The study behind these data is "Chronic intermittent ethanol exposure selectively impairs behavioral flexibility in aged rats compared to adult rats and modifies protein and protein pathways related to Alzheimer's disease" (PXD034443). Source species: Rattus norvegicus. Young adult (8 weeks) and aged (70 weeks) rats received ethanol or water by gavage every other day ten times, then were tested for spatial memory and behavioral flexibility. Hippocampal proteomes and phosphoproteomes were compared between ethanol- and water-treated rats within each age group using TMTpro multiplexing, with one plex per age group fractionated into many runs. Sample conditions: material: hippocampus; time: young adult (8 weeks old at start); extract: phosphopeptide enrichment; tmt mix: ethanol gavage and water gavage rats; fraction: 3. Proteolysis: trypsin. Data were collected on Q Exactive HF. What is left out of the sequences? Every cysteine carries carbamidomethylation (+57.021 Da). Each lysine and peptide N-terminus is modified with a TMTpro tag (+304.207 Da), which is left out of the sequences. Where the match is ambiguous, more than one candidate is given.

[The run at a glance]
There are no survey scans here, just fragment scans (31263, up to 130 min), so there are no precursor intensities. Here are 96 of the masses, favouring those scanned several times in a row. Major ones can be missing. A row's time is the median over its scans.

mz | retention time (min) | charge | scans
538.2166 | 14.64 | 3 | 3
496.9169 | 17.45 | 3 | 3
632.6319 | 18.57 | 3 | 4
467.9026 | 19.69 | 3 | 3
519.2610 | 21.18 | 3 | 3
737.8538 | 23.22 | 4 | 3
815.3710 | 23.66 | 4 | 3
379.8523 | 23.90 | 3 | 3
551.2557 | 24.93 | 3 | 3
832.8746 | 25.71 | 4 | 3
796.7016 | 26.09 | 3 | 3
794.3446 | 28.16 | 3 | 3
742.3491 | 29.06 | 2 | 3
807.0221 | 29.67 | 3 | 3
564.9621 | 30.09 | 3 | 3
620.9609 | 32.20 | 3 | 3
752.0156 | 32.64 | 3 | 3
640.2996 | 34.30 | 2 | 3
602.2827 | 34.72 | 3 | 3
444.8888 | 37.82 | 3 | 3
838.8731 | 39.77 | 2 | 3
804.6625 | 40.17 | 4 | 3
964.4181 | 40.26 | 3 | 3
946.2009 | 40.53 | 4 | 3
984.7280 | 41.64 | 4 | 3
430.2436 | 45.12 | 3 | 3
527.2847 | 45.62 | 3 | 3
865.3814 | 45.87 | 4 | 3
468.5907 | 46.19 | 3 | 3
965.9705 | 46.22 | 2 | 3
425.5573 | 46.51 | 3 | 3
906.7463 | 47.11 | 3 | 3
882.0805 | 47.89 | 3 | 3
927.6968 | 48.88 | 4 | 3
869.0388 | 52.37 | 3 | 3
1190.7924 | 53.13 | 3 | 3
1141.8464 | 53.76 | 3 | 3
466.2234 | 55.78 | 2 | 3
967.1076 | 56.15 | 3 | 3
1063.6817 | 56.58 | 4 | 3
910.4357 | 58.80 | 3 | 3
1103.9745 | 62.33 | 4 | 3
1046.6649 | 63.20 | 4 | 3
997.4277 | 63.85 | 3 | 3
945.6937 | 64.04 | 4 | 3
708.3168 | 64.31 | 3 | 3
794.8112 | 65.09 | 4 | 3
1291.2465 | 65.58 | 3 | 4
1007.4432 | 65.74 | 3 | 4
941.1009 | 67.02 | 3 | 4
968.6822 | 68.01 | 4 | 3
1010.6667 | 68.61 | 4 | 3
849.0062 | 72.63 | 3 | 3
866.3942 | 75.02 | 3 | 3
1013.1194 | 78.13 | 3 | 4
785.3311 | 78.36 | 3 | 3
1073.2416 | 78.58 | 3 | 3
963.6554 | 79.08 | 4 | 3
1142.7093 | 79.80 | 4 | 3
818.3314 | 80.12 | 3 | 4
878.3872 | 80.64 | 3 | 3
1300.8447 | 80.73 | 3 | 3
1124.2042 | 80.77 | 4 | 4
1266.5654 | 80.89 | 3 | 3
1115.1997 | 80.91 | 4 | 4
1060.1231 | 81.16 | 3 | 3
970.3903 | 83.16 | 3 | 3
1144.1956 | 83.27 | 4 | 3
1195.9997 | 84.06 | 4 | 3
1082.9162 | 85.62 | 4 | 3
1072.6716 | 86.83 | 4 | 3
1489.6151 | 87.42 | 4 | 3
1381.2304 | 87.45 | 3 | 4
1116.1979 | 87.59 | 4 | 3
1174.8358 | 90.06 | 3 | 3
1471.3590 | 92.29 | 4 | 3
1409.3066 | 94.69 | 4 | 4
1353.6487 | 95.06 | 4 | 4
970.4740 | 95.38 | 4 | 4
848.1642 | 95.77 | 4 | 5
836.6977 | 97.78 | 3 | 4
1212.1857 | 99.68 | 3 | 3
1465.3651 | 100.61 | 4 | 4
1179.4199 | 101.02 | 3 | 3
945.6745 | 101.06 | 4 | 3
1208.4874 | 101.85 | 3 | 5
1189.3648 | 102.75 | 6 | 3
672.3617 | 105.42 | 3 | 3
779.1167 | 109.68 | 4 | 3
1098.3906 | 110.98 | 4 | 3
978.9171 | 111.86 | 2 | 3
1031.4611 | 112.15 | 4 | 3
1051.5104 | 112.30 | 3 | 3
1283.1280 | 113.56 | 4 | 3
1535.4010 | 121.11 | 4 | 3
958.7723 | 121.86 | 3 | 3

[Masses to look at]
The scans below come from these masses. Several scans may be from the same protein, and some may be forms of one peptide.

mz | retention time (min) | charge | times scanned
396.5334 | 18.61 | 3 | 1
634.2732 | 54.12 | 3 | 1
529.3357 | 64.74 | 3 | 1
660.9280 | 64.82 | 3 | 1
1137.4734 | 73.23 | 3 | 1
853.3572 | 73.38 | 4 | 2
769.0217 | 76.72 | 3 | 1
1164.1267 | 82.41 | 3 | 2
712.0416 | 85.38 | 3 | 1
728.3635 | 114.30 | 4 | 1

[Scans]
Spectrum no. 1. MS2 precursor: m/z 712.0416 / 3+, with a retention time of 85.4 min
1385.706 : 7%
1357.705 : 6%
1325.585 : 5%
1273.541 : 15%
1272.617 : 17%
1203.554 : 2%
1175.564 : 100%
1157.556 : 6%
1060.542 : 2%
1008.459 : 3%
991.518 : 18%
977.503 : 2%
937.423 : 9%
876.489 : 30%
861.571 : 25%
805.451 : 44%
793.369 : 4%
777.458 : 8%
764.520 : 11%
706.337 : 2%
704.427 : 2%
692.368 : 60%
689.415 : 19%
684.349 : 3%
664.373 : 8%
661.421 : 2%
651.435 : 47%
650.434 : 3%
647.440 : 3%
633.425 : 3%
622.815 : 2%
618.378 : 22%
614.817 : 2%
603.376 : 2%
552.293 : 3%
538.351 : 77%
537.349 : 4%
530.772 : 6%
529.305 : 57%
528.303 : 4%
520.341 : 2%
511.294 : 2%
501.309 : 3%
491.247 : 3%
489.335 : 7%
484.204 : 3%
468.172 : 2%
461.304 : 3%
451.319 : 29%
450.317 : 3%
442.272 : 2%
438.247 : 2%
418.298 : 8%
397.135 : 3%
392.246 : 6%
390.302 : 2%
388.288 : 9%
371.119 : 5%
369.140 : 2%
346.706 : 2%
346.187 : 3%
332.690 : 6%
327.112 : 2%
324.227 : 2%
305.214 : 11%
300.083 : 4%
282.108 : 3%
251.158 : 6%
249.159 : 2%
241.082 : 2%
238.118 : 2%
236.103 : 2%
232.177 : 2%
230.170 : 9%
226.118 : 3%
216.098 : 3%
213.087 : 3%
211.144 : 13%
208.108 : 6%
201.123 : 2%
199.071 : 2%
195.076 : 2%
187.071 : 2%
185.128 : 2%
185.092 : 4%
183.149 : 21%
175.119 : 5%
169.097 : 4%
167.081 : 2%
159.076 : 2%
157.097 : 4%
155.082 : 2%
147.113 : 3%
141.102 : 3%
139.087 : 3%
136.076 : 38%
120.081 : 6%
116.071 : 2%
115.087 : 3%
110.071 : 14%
Call: SHYLADS[Phospho]DPLISK (0.99)
Source protein: Similar to mKIAA0843 protein (Predicted), isoform CRA_a (RGD1565118_predicted, A6IXJ2)
Ion assignments: 451.319 y1 +K; 538.351 y2 +S; 651.435 y3 +I; 764.520 y4 +L; 861.571 y5 +P; 392.246 b1 +S; 529.305 b2 +H; 692.368 b3 +Y; 805.451 b4 +L; 876.489 b5 +A; 991.518 b6 +D; 1273.541 b8 +S[Phospho]D; 520.341 y2-18; 633.425 y3-18; 511.294 b2-18; 1060.542 b7-98; 530.772 b7-98^2+; 1175.564 b8-98; 1272.617 b9-98; 1385.706 b10-98; 501.309 a2; 664.373 a3; 777.458 a4; 159.076 int AD-28; 183.149 int PL-28; 185.092 int DP-28; 185.128 int LA; 187.071 int AD; 201.123 int IS; 211.144 int PL; 213.087 int DP; 324.227 int PLI; 110.071 imm H; 136.076 imm Y; 305.214 cleaved tag

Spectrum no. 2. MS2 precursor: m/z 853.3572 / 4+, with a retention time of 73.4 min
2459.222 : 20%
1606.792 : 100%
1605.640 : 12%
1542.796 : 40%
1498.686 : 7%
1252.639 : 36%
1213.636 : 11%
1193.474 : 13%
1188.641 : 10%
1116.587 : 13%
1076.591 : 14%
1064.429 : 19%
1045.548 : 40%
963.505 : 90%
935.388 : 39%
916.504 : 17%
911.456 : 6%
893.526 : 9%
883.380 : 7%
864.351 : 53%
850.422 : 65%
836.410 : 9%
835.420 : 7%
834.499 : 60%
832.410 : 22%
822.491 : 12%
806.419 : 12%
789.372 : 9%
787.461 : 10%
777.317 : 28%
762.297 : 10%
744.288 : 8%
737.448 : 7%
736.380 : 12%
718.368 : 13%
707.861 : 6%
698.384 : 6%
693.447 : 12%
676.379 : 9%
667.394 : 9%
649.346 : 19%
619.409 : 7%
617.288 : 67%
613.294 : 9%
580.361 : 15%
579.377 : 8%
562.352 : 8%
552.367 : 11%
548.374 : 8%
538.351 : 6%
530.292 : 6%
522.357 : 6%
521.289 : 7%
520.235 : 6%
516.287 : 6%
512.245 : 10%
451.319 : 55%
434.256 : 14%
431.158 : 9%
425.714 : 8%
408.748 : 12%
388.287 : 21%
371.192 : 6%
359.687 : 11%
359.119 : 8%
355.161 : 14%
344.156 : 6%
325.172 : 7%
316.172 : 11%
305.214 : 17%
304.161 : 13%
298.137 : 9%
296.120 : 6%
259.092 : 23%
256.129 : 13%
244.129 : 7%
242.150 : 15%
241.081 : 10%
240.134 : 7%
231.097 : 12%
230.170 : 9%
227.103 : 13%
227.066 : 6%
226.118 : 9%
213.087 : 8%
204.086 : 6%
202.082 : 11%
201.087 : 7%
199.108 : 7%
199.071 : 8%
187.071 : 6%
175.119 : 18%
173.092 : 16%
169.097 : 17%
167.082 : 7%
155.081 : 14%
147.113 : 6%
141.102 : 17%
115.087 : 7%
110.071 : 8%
Call: ESQSNLIADGDGSEVS[Phospho]DEEEASCPSEER (0.75) / ESQSNLIADGDGS[Phospho]EVSDEEEASCPSEER (0.25)
The peaks do not settle the modification site.
Source protein: Cyclin-G-associated kinase (Gak, P97874)
Ion assignments, assuming the first: 175.119 y1 +R; 304.161 y2 +E; 520.235 y4 +SE; 617.288 y5 +P; 777.317 y6 +C; 864.351 y7 +S; 935.388 y8 +A; 1064.429 y9 +E; 1193.474 y10 +E; 434.256 b1 +E; 521.289 b2 +S; 649.346 b3 +Q; 736.380 b4 +S; 850.422 b5 +N; 963.505 b6 +L; 1076.591 b7 +I; 1605.640 y14-98; 718.368 b4-18; 832.410 b5-18; 359.119 int ADGD; 305.214 cleaved tag

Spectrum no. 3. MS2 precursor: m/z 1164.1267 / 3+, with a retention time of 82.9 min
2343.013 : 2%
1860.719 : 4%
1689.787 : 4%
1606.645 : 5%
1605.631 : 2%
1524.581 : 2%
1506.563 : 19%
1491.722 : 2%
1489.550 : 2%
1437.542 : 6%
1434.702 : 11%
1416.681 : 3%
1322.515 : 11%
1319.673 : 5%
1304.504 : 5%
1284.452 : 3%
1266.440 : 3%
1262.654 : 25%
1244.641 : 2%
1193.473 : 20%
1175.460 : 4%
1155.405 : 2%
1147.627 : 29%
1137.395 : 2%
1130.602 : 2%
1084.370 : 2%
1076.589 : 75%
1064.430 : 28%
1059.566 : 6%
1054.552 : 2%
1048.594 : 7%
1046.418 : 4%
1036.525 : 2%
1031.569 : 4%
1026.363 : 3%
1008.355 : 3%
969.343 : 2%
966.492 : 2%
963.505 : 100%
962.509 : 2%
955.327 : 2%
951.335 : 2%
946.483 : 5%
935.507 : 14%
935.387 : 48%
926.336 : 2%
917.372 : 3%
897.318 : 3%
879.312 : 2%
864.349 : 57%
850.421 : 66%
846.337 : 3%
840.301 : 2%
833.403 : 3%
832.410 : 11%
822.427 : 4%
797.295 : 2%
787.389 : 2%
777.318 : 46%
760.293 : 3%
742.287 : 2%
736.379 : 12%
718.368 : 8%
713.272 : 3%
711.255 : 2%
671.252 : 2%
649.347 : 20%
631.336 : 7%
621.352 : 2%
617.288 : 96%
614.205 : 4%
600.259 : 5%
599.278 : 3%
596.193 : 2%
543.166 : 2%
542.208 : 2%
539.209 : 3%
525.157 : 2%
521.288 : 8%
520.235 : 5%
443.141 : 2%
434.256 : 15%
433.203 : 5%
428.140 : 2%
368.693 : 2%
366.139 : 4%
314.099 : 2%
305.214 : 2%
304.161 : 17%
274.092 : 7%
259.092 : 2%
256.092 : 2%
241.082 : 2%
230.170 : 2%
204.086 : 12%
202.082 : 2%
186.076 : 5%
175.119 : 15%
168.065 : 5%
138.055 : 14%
Call: ESQSNLIADGDGS[Phospho]EVS[Phospho]DEEEASCPSEER (0.99)
Source protein: Cyclin-G-associated kinase (Gak, P97874)
Ion assignments: 175.119 y1 +R; 304.161 y2 +E; 433.203 y3 +E; 520.235 y4 +S; 617.288 y5 +P; 777.318 y6 +C; 864.349 y7 +S; 935.387 y8 +A; 1064.430 y9 +E; 1193.473 y10 +E; 1322.515 y11 +E; 1437.542 y12 +D; 434.256 b1 +E; 521.288 b2 +S; 649.347 b3 +Q; 736.379 b4 +S; 850.421 b5 +N; 963.505 b6 +L; 1076.589 b7 +I; 1147.627 b8 +A; 1262.654 b9 +D; 1319.673 b10 +G; 1434.702 b11 +D; 1491.722 b12 +G; 599.278 y5-18; 600.259 y5-17; 760.293 y6-17; 846.337 y7-18; 917.372 y8-18; 1046.418 y9-18; 1175.460 y10-18; 1304.504 y11-18; 1506.563 y13-98; 1605.631 y14-98; 951.335 y16-98^2+; 631.336 b3-18; 718.368 b4-18; 832.410 b5-18; 833.403 b5-17; 946.483 b6-17; 1059.566 b7-17; 1130.602 b8-17; 1244.641 b9-18; 1416.681 b11-18; 1689.787 b14-98; 621.352 a3; 822.427 a5; 935.507 a6; 1048.594 a7; 202.082 int SN; 241.082 int EE-18; 259.092 int EE; 305.214 cleaved tag

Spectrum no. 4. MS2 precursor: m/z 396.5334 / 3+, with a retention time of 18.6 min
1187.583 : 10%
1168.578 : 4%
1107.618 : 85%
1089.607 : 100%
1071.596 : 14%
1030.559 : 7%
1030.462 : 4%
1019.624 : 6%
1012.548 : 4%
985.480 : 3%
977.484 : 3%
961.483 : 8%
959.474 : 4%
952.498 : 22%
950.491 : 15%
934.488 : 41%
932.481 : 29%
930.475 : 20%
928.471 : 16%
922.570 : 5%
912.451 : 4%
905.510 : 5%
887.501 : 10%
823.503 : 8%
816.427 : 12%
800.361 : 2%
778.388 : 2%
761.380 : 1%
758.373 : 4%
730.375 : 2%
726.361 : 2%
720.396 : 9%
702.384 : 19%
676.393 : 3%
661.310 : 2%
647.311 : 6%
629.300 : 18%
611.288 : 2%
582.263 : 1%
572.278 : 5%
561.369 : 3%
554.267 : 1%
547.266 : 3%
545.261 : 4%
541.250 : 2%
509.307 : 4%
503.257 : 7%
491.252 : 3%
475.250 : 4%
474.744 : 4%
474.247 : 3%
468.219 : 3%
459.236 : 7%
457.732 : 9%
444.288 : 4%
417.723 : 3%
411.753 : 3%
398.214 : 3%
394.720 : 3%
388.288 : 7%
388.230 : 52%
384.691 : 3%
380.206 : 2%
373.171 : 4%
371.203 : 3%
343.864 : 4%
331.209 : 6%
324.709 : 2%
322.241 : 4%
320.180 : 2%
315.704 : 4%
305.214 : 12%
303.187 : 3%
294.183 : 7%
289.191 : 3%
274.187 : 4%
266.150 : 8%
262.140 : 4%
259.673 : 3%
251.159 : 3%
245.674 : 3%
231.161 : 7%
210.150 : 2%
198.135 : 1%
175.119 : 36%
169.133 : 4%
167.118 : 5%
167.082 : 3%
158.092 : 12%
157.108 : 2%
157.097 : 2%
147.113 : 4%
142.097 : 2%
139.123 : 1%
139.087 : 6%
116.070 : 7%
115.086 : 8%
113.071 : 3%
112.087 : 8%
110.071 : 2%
Call: RGS[Phospho]DGGVR (0.99)
Source protein: SH3 domain-binding protein 5 (Sh3bp5l, A0A8I6B595)
Ion assignments: 175.119 y1 +R; 274.187 y2 +V; 331.209 y3 +G; 388.230 y4 +G; 503.257 y5 +D; 231.161 b1^2+ +R; 259.673 b2^2+ +G; 800.361 b4 +S[Phospho]D; 157.108 y1-18; 158.092 y1-17; 371.203 y4-17; 572.278 y6-98; 629.300 y7-98; 251.159 b2-17^2+; 294.183 b3-98^2+; 702.384 b4-98; 380.206 b5-98^2+; 816.427 b6-98; 1187.583 precursor; 112.087 imm R-17; 305.214 cleaved tag

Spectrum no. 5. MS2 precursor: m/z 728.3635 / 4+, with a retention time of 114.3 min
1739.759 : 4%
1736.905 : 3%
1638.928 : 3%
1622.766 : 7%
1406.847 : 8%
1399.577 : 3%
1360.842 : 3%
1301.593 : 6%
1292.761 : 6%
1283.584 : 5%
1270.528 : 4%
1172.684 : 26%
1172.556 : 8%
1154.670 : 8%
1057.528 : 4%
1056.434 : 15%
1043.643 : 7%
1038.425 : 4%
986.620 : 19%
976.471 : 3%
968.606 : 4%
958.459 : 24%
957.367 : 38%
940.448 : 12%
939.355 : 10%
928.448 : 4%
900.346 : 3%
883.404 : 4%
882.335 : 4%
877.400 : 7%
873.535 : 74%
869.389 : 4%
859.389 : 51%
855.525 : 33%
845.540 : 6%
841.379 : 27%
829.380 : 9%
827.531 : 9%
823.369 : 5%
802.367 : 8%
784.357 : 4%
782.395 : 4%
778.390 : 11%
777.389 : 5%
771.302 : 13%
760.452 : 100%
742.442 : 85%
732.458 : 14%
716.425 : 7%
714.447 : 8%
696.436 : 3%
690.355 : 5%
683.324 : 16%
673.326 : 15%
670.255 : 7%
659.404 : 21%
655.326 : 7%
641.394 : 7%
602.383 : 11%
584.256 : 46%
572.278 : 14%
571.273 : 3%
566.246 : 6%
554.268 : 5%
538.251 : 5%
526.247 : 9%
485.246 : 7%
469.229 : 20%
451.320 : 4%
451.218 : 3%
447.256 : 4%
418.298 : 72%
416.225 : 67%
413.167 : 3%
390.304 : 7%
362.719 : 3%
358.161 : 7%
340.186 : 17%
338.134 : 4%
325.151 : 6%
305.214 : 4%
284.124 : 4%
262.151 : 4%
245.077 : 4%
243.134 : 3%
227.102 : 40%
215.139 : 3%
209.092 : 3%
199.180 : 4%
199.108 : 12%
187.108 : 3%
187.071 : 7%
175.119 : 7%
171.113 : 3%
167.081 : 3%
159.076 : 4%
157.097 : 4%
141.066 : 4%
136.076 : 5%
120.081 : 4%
Call: LPSGTLIGEPELEDVVGETSS[Phospho]PGSR (0.95)
Source protein: Rab11 family-interacting protein 5 (Rab11fip5, A0A0G2K1W1)
Ion assignments: 175.119 y1 +R; 262.151 y2 +S; 416.225 y4 +PG; 670.255 y6 +SS[Phospho]; 771.302 y7 +T; 900.346 y8 +E; 957.367 y9 +G; 1056.434 y10 +V; 1270.528 y12 +DV; 1399.577 y13 +E; 418.298 b1 +L; 602.383 b3 +PS; 659.404 b4 +G; 760.452 b5 +T; 873.535 b6 +L; 986.620 b7 +I; 1043.643 b8 +G; 1172.684 b9 +E; 485.246 y5-98; 572.278 y6-98; 673.326 y7-98; 802.367 y8-98; 882.335 y8-18; 859.389 y9-98; 939.355 y9-18; 958.459 y10-98; 1038.425 y10-18; 1057.528 y11-98; 1172.556 y12-98; 1301.593 y13-98; 641.394 b4-18; 742.442 b5-18; 855.525 b6-18; 968.606 b7-18; 1154.670 b9-18; 390.304 a1; 732.458 a5; 845.540 a6; 141.066 int GT-18; 157.097 int VG; 159.076 int GT; 171.113 int IG; 187.071 int GE; 199.108 int EP-28; 209.092 int EP-18; 215.139 int TL; 227.102 int EP; 243.134 int EL; 245.077 int ED; 284.124 int GEP; 340.186 int PEL; 358.161 int LED; 413.167 int GEPE; 469.229 int EPEL; 584.256 int PELED; 683.324 int PELEDV; 305.214 cleaved tag

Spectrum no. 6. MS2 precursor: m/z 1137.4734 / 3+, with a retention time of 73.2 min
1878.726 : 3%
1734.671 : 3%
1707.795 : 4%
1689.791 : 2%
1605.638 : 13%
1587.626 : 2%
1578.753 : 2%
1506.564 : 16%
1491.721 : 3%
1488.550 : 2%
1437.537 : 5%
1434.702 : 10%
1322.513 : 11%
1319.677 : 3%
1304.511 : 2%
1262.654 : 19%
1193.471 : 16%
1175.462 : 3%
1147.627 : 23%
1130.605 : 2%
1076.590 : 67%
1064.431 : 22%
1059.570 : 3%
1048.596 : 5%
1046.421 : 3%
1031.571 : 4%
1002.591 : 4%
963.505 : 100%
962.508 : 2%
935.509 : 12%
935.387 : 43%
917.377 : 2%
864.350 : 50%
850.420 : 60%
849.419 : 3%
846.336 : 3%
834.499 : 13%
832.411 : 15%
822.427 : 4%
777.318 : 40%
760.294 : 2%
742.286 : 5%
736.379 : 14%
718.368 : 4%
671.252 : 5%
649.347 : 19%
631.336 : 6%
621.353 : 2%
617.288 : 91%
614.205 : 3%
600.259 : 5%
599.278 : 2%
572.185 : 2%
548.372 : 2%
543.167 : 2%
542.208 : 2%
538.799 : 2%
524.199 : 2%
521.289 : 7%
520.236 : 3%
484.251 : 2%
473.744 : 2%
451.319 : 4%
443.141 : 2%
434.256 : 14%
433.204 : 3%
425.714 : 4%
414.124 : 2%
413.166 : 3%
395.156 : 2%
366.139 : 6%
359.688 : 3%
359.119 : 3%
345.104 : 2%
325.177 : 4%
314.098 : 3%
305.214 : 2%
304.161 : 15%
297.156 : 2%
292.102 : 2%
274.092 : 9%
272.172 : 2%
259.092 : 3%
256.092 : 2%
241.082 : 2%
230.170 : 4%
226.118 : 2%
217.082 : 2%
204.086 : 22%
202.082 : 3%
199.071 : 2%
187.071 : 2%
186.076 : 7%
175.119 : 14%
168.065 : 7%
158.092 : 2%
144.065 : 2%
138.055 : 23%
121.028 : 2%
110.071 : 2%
Compared with scan 3, the neutral mass is about 79.96 Da lighter. Recurring here: that scan's y5, y6, y7, y8, y9, y10, y11 and y12.
Call: ESQSNLIADGDGSEVS[Phospho]DEEEASCPSEER (0.99)
Source protein: Cyclin-G-associated kinase (Gak, P97874)
Ion assignments: 175.119 y1 +R; 304.161 y2 +E; 433.204 y3 +E; 520.236 y4 +S; 617.288 y5 +P; 777.318 y6 +C; 864.350 y7 +S; 935.387 y8 +A; 1064.431 y9 +E; 1193.471 y10 +E; 1322.513 y11 +E; 1437.537 y12 +D; 434.256 b1 +E; 521.289 b2 +S; 649.347 b3 +Q; 736.379 b4 +S; 850.420 b5 +N; 963.505 b6 +L; 1076.590 b7 +I; 1147.627 b8 +A; 1262.654 b9 +D; 1319.677 b10 +G; 1434.702 b11 +D; 1491.721 b12 +G; 1578.753 b13 +S; 1707.795 b14 +E; 158.092 y1-17; 599.278 y5-18; 600.259 y5-17; 760.294 y6-17; 846.336 y7-18; 917.377 y8-18; 1046.421 y9-18; 1175.462 y10-18; 1304.511 y11-18; 1506.564 y13-98; 1605.638 y14-98; 1734.671 y15-98; 1878.726 y17-98; 631.336 b3-18; 718.368 b4-18; 832.411 b5-18; 1059.570 b7-17; 1130.605 b8-17; 1689.791 b14-18; 621.353 a3; 822.427 a5; 935.509 a6; 1048.596 a7; 187.071 int AD; 199.071 int SE-18; 202.082 int SN; 217.082 int SE; 241.082 int EE-18; 259.092 int EE; 345.104 int DGDG; 359.119 int ADGD; 305.214 cleaved tag

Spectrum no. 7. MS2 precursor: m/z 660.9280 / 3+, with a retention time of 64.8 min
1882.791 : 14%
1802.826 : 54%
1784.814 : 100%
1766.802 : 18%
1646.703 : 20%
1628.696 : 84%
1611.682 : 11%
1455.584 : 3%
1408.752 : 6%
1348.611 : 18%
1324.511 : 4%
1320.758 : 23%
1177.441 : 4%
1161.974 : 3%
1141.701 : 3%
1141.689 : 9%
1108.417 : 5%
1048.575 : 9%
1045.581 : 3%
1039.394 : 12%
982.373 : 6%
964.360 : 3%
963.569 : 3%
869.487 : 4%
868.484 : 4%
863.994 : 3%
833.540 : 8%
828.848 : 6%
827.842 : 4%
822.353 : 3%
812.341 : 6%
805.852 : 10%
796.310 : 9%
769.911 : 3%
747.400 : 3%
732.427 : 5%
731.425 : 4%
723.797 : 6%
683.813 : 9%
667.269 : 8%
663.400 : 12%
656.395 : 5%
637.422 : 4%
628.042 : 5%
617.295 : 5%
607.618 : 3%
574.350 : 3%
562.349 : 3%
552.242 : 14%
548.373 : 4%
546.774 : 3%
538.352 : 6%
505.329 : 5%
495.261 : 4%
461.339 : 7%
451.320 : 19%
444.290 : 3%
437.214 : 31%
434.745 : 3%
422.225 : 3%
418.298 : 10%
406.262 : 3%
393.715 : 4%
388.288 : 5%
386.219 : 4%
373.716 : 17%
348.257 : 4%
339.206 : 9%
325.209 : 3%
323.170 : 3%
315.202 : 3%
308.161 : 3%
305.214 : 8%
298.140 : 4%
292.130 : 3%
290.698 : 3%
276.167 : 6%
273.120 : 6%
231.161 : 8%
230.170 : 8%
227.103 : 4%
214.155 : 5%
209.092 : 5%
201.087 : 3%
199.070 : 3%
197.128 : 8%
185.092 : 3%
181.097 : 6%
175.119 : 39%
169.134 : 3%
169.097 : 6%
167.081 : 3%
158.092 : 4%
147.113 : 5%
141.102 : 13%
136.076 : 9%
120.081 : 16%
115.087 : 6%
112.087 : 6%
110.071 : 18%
Call: RFS[Phospho]S[Phospho]GGEEDDFDR (0.99)
Source protein: Similar to mKIAA0843 protein (Predicted), isoform CRA_a (RGD1565118_predicted, A6IXJ2)
Ion assignments: 175.119 y1 +R; 437.214 y3 +FD; 552.242 y4 +D; 667.269 y5 +D; 796.310 y6 +E; 982.373 y8 +GE; 1039.394 y9 +G; 231.161 b1^2+ +R; 158.092 y1-17; 273.120 y2-17; 964.360 y8-18; 1108.417 y10-98; 339.206 b3-98^2+; 723.797 b10-98^2+; 112.087 imm R-17; 120.081 imm F; 305.214 cleaved tag

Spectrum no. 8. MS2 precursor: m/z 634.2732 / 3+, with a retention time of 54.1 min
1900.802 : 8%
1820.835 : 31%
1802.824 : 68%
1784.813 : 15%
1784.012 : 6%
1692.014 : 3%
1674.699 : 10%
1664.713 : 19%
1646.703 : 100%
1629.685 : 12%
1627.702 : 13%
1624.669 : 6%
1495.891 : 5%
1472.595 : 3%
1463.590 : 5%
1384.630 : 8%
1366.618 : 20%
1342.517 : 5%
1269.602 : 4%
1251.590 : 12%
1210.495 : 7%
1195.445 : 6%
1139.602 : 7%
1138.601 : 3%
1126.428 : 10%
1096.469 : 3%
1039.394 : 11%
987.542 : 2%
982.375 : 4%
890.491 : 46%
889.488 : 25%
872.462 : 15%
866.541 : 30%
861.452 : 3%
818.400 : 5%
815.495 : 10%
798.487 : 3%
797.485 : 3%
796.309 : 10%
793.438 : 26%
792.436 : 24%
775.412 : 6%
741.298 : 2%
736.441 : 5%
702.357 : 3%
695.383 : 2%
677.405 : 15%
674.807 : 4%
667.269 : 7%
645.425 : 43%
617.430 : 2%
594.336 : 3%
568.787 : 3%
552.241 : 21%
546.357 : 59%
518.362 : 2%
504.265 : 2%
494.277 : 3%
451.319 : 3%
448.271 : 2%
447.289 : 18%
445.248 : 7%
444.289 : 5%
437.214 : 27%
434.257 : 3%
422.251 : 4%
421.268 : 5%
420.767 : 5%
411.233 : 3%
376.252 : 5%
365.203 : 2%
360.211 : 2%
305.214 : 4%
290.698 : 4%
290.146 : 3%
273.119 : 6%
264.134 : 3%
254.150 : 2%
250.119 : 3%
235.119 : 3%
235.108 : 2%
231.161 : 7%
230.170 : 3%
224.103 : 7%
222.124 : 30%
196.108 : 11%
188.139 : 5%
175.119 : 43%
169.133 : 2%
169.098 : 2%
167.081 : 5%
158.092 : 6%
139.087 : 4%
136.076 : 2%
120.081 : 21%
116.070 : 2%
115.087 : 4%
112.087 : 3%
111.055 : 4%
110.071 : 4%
Compared with scan 7, the neutral mass is about 79.96 Da lighter. Shared peaks include that scan's b1^2+, y1, y3, y4, y5, y6, y8 and y9.
Call: RFS[Phospho]SGGEEDDFDR (0.95)
Source protein: Similar to mKIAA0843 protein (Predicted), isoform CRA_a (RGD1565118_predicted, A6IXJ2)
Ion assignments: 175.119 y1 +R; 290.146 y2 +D; 437.214 y3 +F; 552.241 y4 +D; 667.269 y5 +D; 796.309 y6 +E; 982.375 y8 +GE; 1039.394 y9 +G; 1126.428 y10 +S; 231.161 b1^2+ +R; 158.092 y1-17; 273.119 y2-17; 1195.445 y11-98; 1342.517 y12-98; 677.405 b3-98; 411.233 b5-98^2+; 504.265 b7-98^2+; 568.787 b8-98^2+; 1251.590 b9-98; 1366.618 b10-98; 1900.802 precursor; 112.087 imm R-17; 120.081 imm F; 305.214 cleaved tag

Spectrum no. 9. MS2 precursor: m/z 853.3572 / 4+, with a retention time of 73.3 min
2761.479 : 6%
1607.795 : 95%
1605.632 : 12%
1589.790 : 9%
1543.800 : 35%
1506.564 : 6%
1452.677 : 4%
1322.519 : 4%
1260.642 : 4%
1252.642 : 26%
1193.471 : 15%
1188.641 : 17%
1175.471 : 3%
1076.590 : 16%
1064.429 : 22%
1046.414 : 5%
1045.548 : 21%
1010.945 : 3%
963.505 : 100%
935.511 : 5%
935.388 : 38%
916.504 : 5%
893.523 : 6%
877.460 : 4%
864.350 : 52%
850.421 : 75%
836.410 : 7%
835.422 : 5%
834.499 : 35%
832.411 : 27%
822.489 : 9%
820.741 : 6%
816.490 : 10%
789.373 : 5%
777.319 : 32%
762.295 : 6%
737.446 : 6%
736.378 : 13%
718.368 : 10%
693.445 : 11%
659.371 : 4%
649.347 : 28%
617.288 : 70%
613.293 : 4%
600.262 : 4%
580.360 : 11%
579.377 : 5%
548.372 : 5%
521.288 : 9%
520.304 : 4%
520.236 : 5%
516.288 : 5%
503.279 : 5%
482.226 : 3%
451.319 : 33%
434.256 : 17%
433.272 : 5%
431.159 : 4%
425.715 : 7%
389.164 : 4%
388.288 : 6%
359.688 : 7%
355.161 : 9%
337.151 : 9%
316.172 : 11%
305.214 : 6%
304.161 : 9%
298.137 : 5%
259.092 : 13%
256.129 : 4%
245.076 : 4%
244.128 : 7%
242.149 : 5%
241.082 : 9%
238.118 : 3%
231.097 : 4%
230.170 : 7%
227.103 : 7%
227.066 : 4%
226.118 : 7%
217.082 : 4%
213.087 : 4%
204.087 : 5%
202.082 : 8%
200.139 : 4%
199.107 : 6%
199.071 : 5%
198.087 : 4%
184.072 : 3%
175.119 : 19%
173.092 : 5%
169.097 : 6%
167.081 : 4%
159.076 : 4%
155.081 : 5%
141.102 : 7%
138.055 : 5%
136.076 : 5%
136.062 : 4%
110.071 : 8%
Same neutral mass as scan 6, at another charge and at about the same time. Shared peaks include that scan's y4, y5, y6, y7, y8, y9, y10 and y11.
Call: ESQSNLIADGDGSEVS[Phospho]DEEEASCPSEER (0.90) / ESQSNLIADGDGS[Phospho]EVSDEEEASCPSEER (0.05)
The peaks do not settle the modification site.
Source protein: Cyclin-G-associated kinase (Gak, P97874)
Ion assignments, assuming the first: 175.119 y1 +R; 304.161 y2 +E; 520.236 y4 +SE; 617.288 y5 +P; 777.319 y6 +C; 389.164 y6^2+; 864.350 y7 +S; 935.388 y8 +A; 1064.429 y9 +E; 1193.471 y10 +E; 1322.519 y11 +E; 434.256 b1 +E; 521.288 b2 +S; 649.347 b3 +Q; 736.378 b4 +S; 850.421 b5 +N; 963.505 b6 +L; 1076.590 b7 +I; 600.262 y5-17; 1046.414 y9-18; 1175.471 y10-18; 1506.564 y13-98; 1605.632 y14-98; 503.279 b2-18; 718.368 b4-18; 832.411 b5-18; 935.511 a6; 159.076 int AS; 184.072 int SN-18; 199.071 int SE-18; 202.082 int SN; 217.082 int SE; 227.066 int DE-18; 231.097 int EE-28; 241.082 int EE-18; 245.076 int DE; 259.092 int EE; 305.214 cleaved tag

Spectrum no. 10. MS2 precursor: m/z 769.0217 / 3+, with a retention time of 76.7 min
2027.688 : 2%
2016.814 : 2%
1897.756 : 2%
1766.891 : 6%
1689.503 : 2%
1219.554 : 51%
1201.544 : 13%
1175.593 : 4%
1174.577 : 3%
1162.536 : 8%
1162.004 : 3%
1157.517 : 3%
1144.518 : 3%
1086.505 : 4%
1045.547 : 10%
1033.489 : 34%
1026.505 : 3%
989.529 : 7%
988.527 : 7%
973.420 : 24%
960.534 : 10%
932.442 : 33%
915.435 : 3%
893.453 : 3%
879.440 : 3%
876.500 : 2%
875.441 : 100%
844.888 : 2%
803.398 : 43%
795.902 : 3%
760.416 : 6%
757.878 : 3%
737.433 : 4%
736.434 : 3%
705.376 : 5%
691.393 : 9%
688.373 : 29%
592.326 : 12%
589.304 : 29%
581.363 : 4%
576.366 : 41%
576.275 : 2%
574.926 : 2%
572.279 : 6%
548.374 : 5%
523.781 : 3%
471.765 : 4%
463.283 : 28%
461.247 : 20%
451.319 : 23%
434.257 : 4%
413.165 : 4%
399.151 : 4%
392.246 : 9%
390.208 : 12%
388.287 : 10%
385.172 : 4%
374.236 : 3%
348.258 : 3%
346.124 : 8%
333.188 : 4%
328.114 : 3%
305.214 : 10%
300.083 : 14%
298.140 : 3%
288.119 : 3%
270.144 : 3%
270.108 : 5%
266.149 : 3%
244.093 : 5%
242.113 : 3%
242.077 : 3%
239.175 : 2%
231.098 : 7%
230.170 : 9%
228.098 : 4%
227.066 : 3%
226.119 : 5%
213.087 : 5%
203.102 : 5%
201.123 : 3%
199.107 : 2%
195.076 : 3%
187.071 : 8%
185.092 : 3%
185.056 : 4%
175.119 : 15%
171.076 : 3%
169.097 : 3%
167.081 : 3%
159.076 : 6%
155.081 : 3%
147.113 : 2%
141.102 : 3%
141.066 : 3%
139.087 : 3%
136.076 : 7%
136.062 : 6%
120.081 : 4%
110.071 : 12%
Call: SAIDS[Phospho]DIGETEDVQAGGTR (0.99)
Source protein: ATP-binding cassette, subfamily A (ABC1), member 8a (Abca8a, D3ZCF8)
Ion assignments: 175.119 y1 +R; 333.188 y3 +GT; 390.208 y4 +G; 461.247 y5 +A; 589.304 y6 +Q; 688.373 y7 +V; 803.398 y8 +D; 932.442 y9 +E; 1033.489 y10 +T; 1162.536 y11 +E; 1219.554 y12 +G; 392.246 b1 +S; 463.283 b2 +A; 576.366 b3 +I; 691.393 b4 +D; 973.420 b6 +S[Phospho]D; 1086.505 b7 +I; 572.279 y6-17; 1144.518 y11-18; 1201.544 y12-18; 760.416 b5-98; 875.441 b6-98; 988.527 b7-98; 1045.547 b8-98; 548.374 a3; 141.066 int GT-18; 159.076 int GT; 187.071 int GE; 203.102 int ET-28; 213.087 int ET-18; 231.098 int ET; 270.108 int GET-18; 288.119 int GET; 328.114 int TED-18; 346.124 int TED; 305.214 cleaved tag; 989.529 b7-98 iso1

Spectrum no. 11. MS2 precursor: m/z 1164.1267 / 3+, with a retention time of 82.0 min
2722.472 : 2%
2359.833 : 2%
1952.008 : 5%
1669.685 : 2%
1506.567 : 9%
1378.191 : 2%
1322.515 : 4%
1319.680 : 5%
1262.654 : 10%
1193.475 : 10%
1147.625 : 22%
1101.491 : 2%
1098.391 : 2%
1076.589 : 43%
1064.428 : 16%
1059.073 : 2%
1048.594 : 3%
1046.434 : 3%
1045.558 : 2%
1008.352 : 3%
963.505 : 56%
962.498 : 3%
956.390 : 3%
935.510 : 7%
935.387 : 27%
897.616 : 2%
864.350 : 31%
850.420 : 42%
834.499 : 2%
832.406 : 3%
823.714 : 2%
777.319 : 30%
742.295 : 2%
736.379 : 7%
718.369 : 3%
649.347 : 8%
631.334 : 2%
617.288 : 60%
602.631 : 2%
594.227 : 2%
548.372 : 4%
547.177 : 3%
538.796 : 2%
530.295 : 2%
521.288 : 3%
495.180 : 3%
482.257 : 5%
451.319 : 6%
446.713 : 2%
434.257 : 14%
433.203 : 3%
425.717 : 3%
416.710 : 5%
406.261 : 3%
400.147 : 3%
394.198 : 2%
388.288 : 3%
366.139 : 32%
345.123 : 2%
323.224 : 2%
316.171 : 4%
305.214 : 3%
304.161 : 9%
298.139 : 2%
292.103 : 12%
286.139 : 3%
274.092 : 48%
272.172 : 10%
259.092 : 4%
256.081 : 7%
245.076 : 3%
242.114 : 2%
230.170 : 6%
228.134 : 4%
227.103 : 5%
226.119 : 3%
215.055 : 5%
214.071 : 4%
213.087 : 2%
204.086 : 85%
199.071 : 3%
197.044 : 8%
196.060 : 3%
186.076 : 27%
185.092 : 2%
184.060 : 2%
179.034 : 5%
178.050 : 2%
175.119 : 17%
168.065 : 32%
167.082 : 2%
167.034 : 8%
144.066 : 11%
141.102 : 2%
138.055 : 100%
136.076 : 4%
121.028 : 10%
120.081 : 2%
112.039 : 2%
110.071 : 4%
The same precursor as scan 3. Shared peaks include scan 3's y3, y5, y6, y7, y8, y9, y10 and y11.
Call: ESQSNLIADGDGS[Phospho]EVS[Phospho]DEEEASCPSEER (0.99)
Source protein: Cyclin-G-associated kinase (Gak, P97874)
Ion assignments: 175.119 y1 +R; 304.161 y2 +E; 433.203 y3 +E; 617.288 y5 +PS; 777.319 y6 +C; 864.350 y7 +S; 935.387 y8 +A; 1064.428 y9 +E; 1193.475 y10 +E; 1322.515 y11 +E; 434.257 b1 +E; 521.288 b2 +S; 649.347 b3 +Q; 736.379 b4 +S; 850.420 b5 +N; 963.505 b6 +L; 1076.589 b7 +I; 1147.625 b8 +A; 1262.654 b9 +D; 1319.680 b10 +G; 1506.567 y13-98; 631.334 b3-18; 718.369 b4-18; 832.406 b5-18; 406.261 a1; 935.510 a6; 1048.594 a7; 167.082 int PS-18; 185.092 int PS; 228.134 int NL; 245.076 int DE; 259.092 int EE; 345.123 int SCP; 305.214 cleaved tag

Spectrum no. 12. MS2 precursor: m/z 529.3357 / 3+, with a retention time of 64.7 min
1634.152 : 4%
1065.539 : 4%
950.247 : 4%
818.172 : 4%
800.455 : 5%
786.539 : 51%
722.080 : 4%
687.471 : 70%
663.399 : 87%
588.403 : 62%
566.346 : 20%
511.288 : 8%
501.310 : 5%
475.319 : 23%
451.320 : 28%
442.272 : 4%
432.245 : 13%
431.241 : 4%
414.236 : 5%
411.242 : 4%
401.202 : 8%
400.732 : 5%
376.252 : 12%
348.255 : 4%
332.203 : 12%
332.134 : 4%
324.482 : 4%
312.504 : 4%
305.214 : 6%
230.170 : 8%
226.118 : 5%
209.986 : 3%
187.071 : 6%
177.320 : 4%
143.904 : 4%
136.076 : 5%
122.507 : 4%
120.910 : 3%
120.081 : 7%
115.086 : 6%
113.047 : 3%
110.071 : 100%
Call: AVLVVHPDK (0.99)
Source protein: Cyclin-G-associated kinase (Gak, P97874)
Ion assignments: 451.320 y1 +K; 566.346 y2 +D; 663.399 y3 +P; 332.203 y3^2+; 800.455 y4 +H; 400.732 y4^2+; 376.252 b1 +A; 475.319 b2 +V; 588.403 b3 +L; 687.471 b4 +V; 786.539 b5 +V; 348.255 a1; 110.071 imm H; 305.214 cleaved tag

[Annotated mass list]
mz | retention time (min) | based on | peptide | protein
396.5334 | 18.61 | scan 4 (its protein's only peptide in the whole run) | RGS[Phospho]DGGVR | Sh3bp5l (rests on one peptide)
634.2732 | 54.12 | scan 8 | RFS[Phospho]SGGEEDDFDR | Similar to mKIAA0843 protein (Predicted), isoform CRA_a (A6IXJ2)
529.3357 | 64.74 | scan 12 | AVLVVHPDK | Gak
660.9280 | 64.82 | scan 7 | RFS[Phospho]S[Phospho]GGEEDDFDR | Similar to mKIAA0843 protein (Predicted), isoform CRA_a (A6IXJ2)
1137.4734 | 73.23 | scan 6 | ESQSNLIADGDGSEVS[Phospho]DEEEASCPSEER | Gak
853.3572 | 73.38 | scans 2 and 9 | ESQSNLIADGDGSEVS[Phospho]DEEEASCPSEER (site uncertain) | Gak
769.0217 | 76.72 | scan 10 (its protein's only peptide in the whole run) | SAIDS[Phospho]DIGETEDVQAGGTR | Abca8a (rests on one peptide)
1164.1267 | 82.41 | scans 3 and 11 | ESQSNLIADGDGS[Phospho]EVS[Phospho]DEEEASCPSEER | Gak
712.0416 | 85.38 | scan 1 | SHYLADS[Phospho]DPLISK | Similar to mKIAA0843 protein (Predicted), isoform CRA_a (A6IXJ2)
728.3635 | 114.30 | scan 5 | LPSGTLIGEPELEDVVGETSS[Phospho]PGSR | Rab11fip5

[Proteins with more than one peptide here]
- Scans 1, 7 and 8: 2 peptides of Similar to mKIAA0843 protein (Predicted), isoform CRA_a (RGD1565118_predicted, A6IXJ2). These scans cover residues 244-256 and 313-325 of its 368 residues.
- Scans 2, 3, 6, 9, 11 and 12: 2 peptides of Cyclin-G-associated kinase (Gak, P97874). These scans cover residues 812-839 and 1264-1272 of its 1305 residues.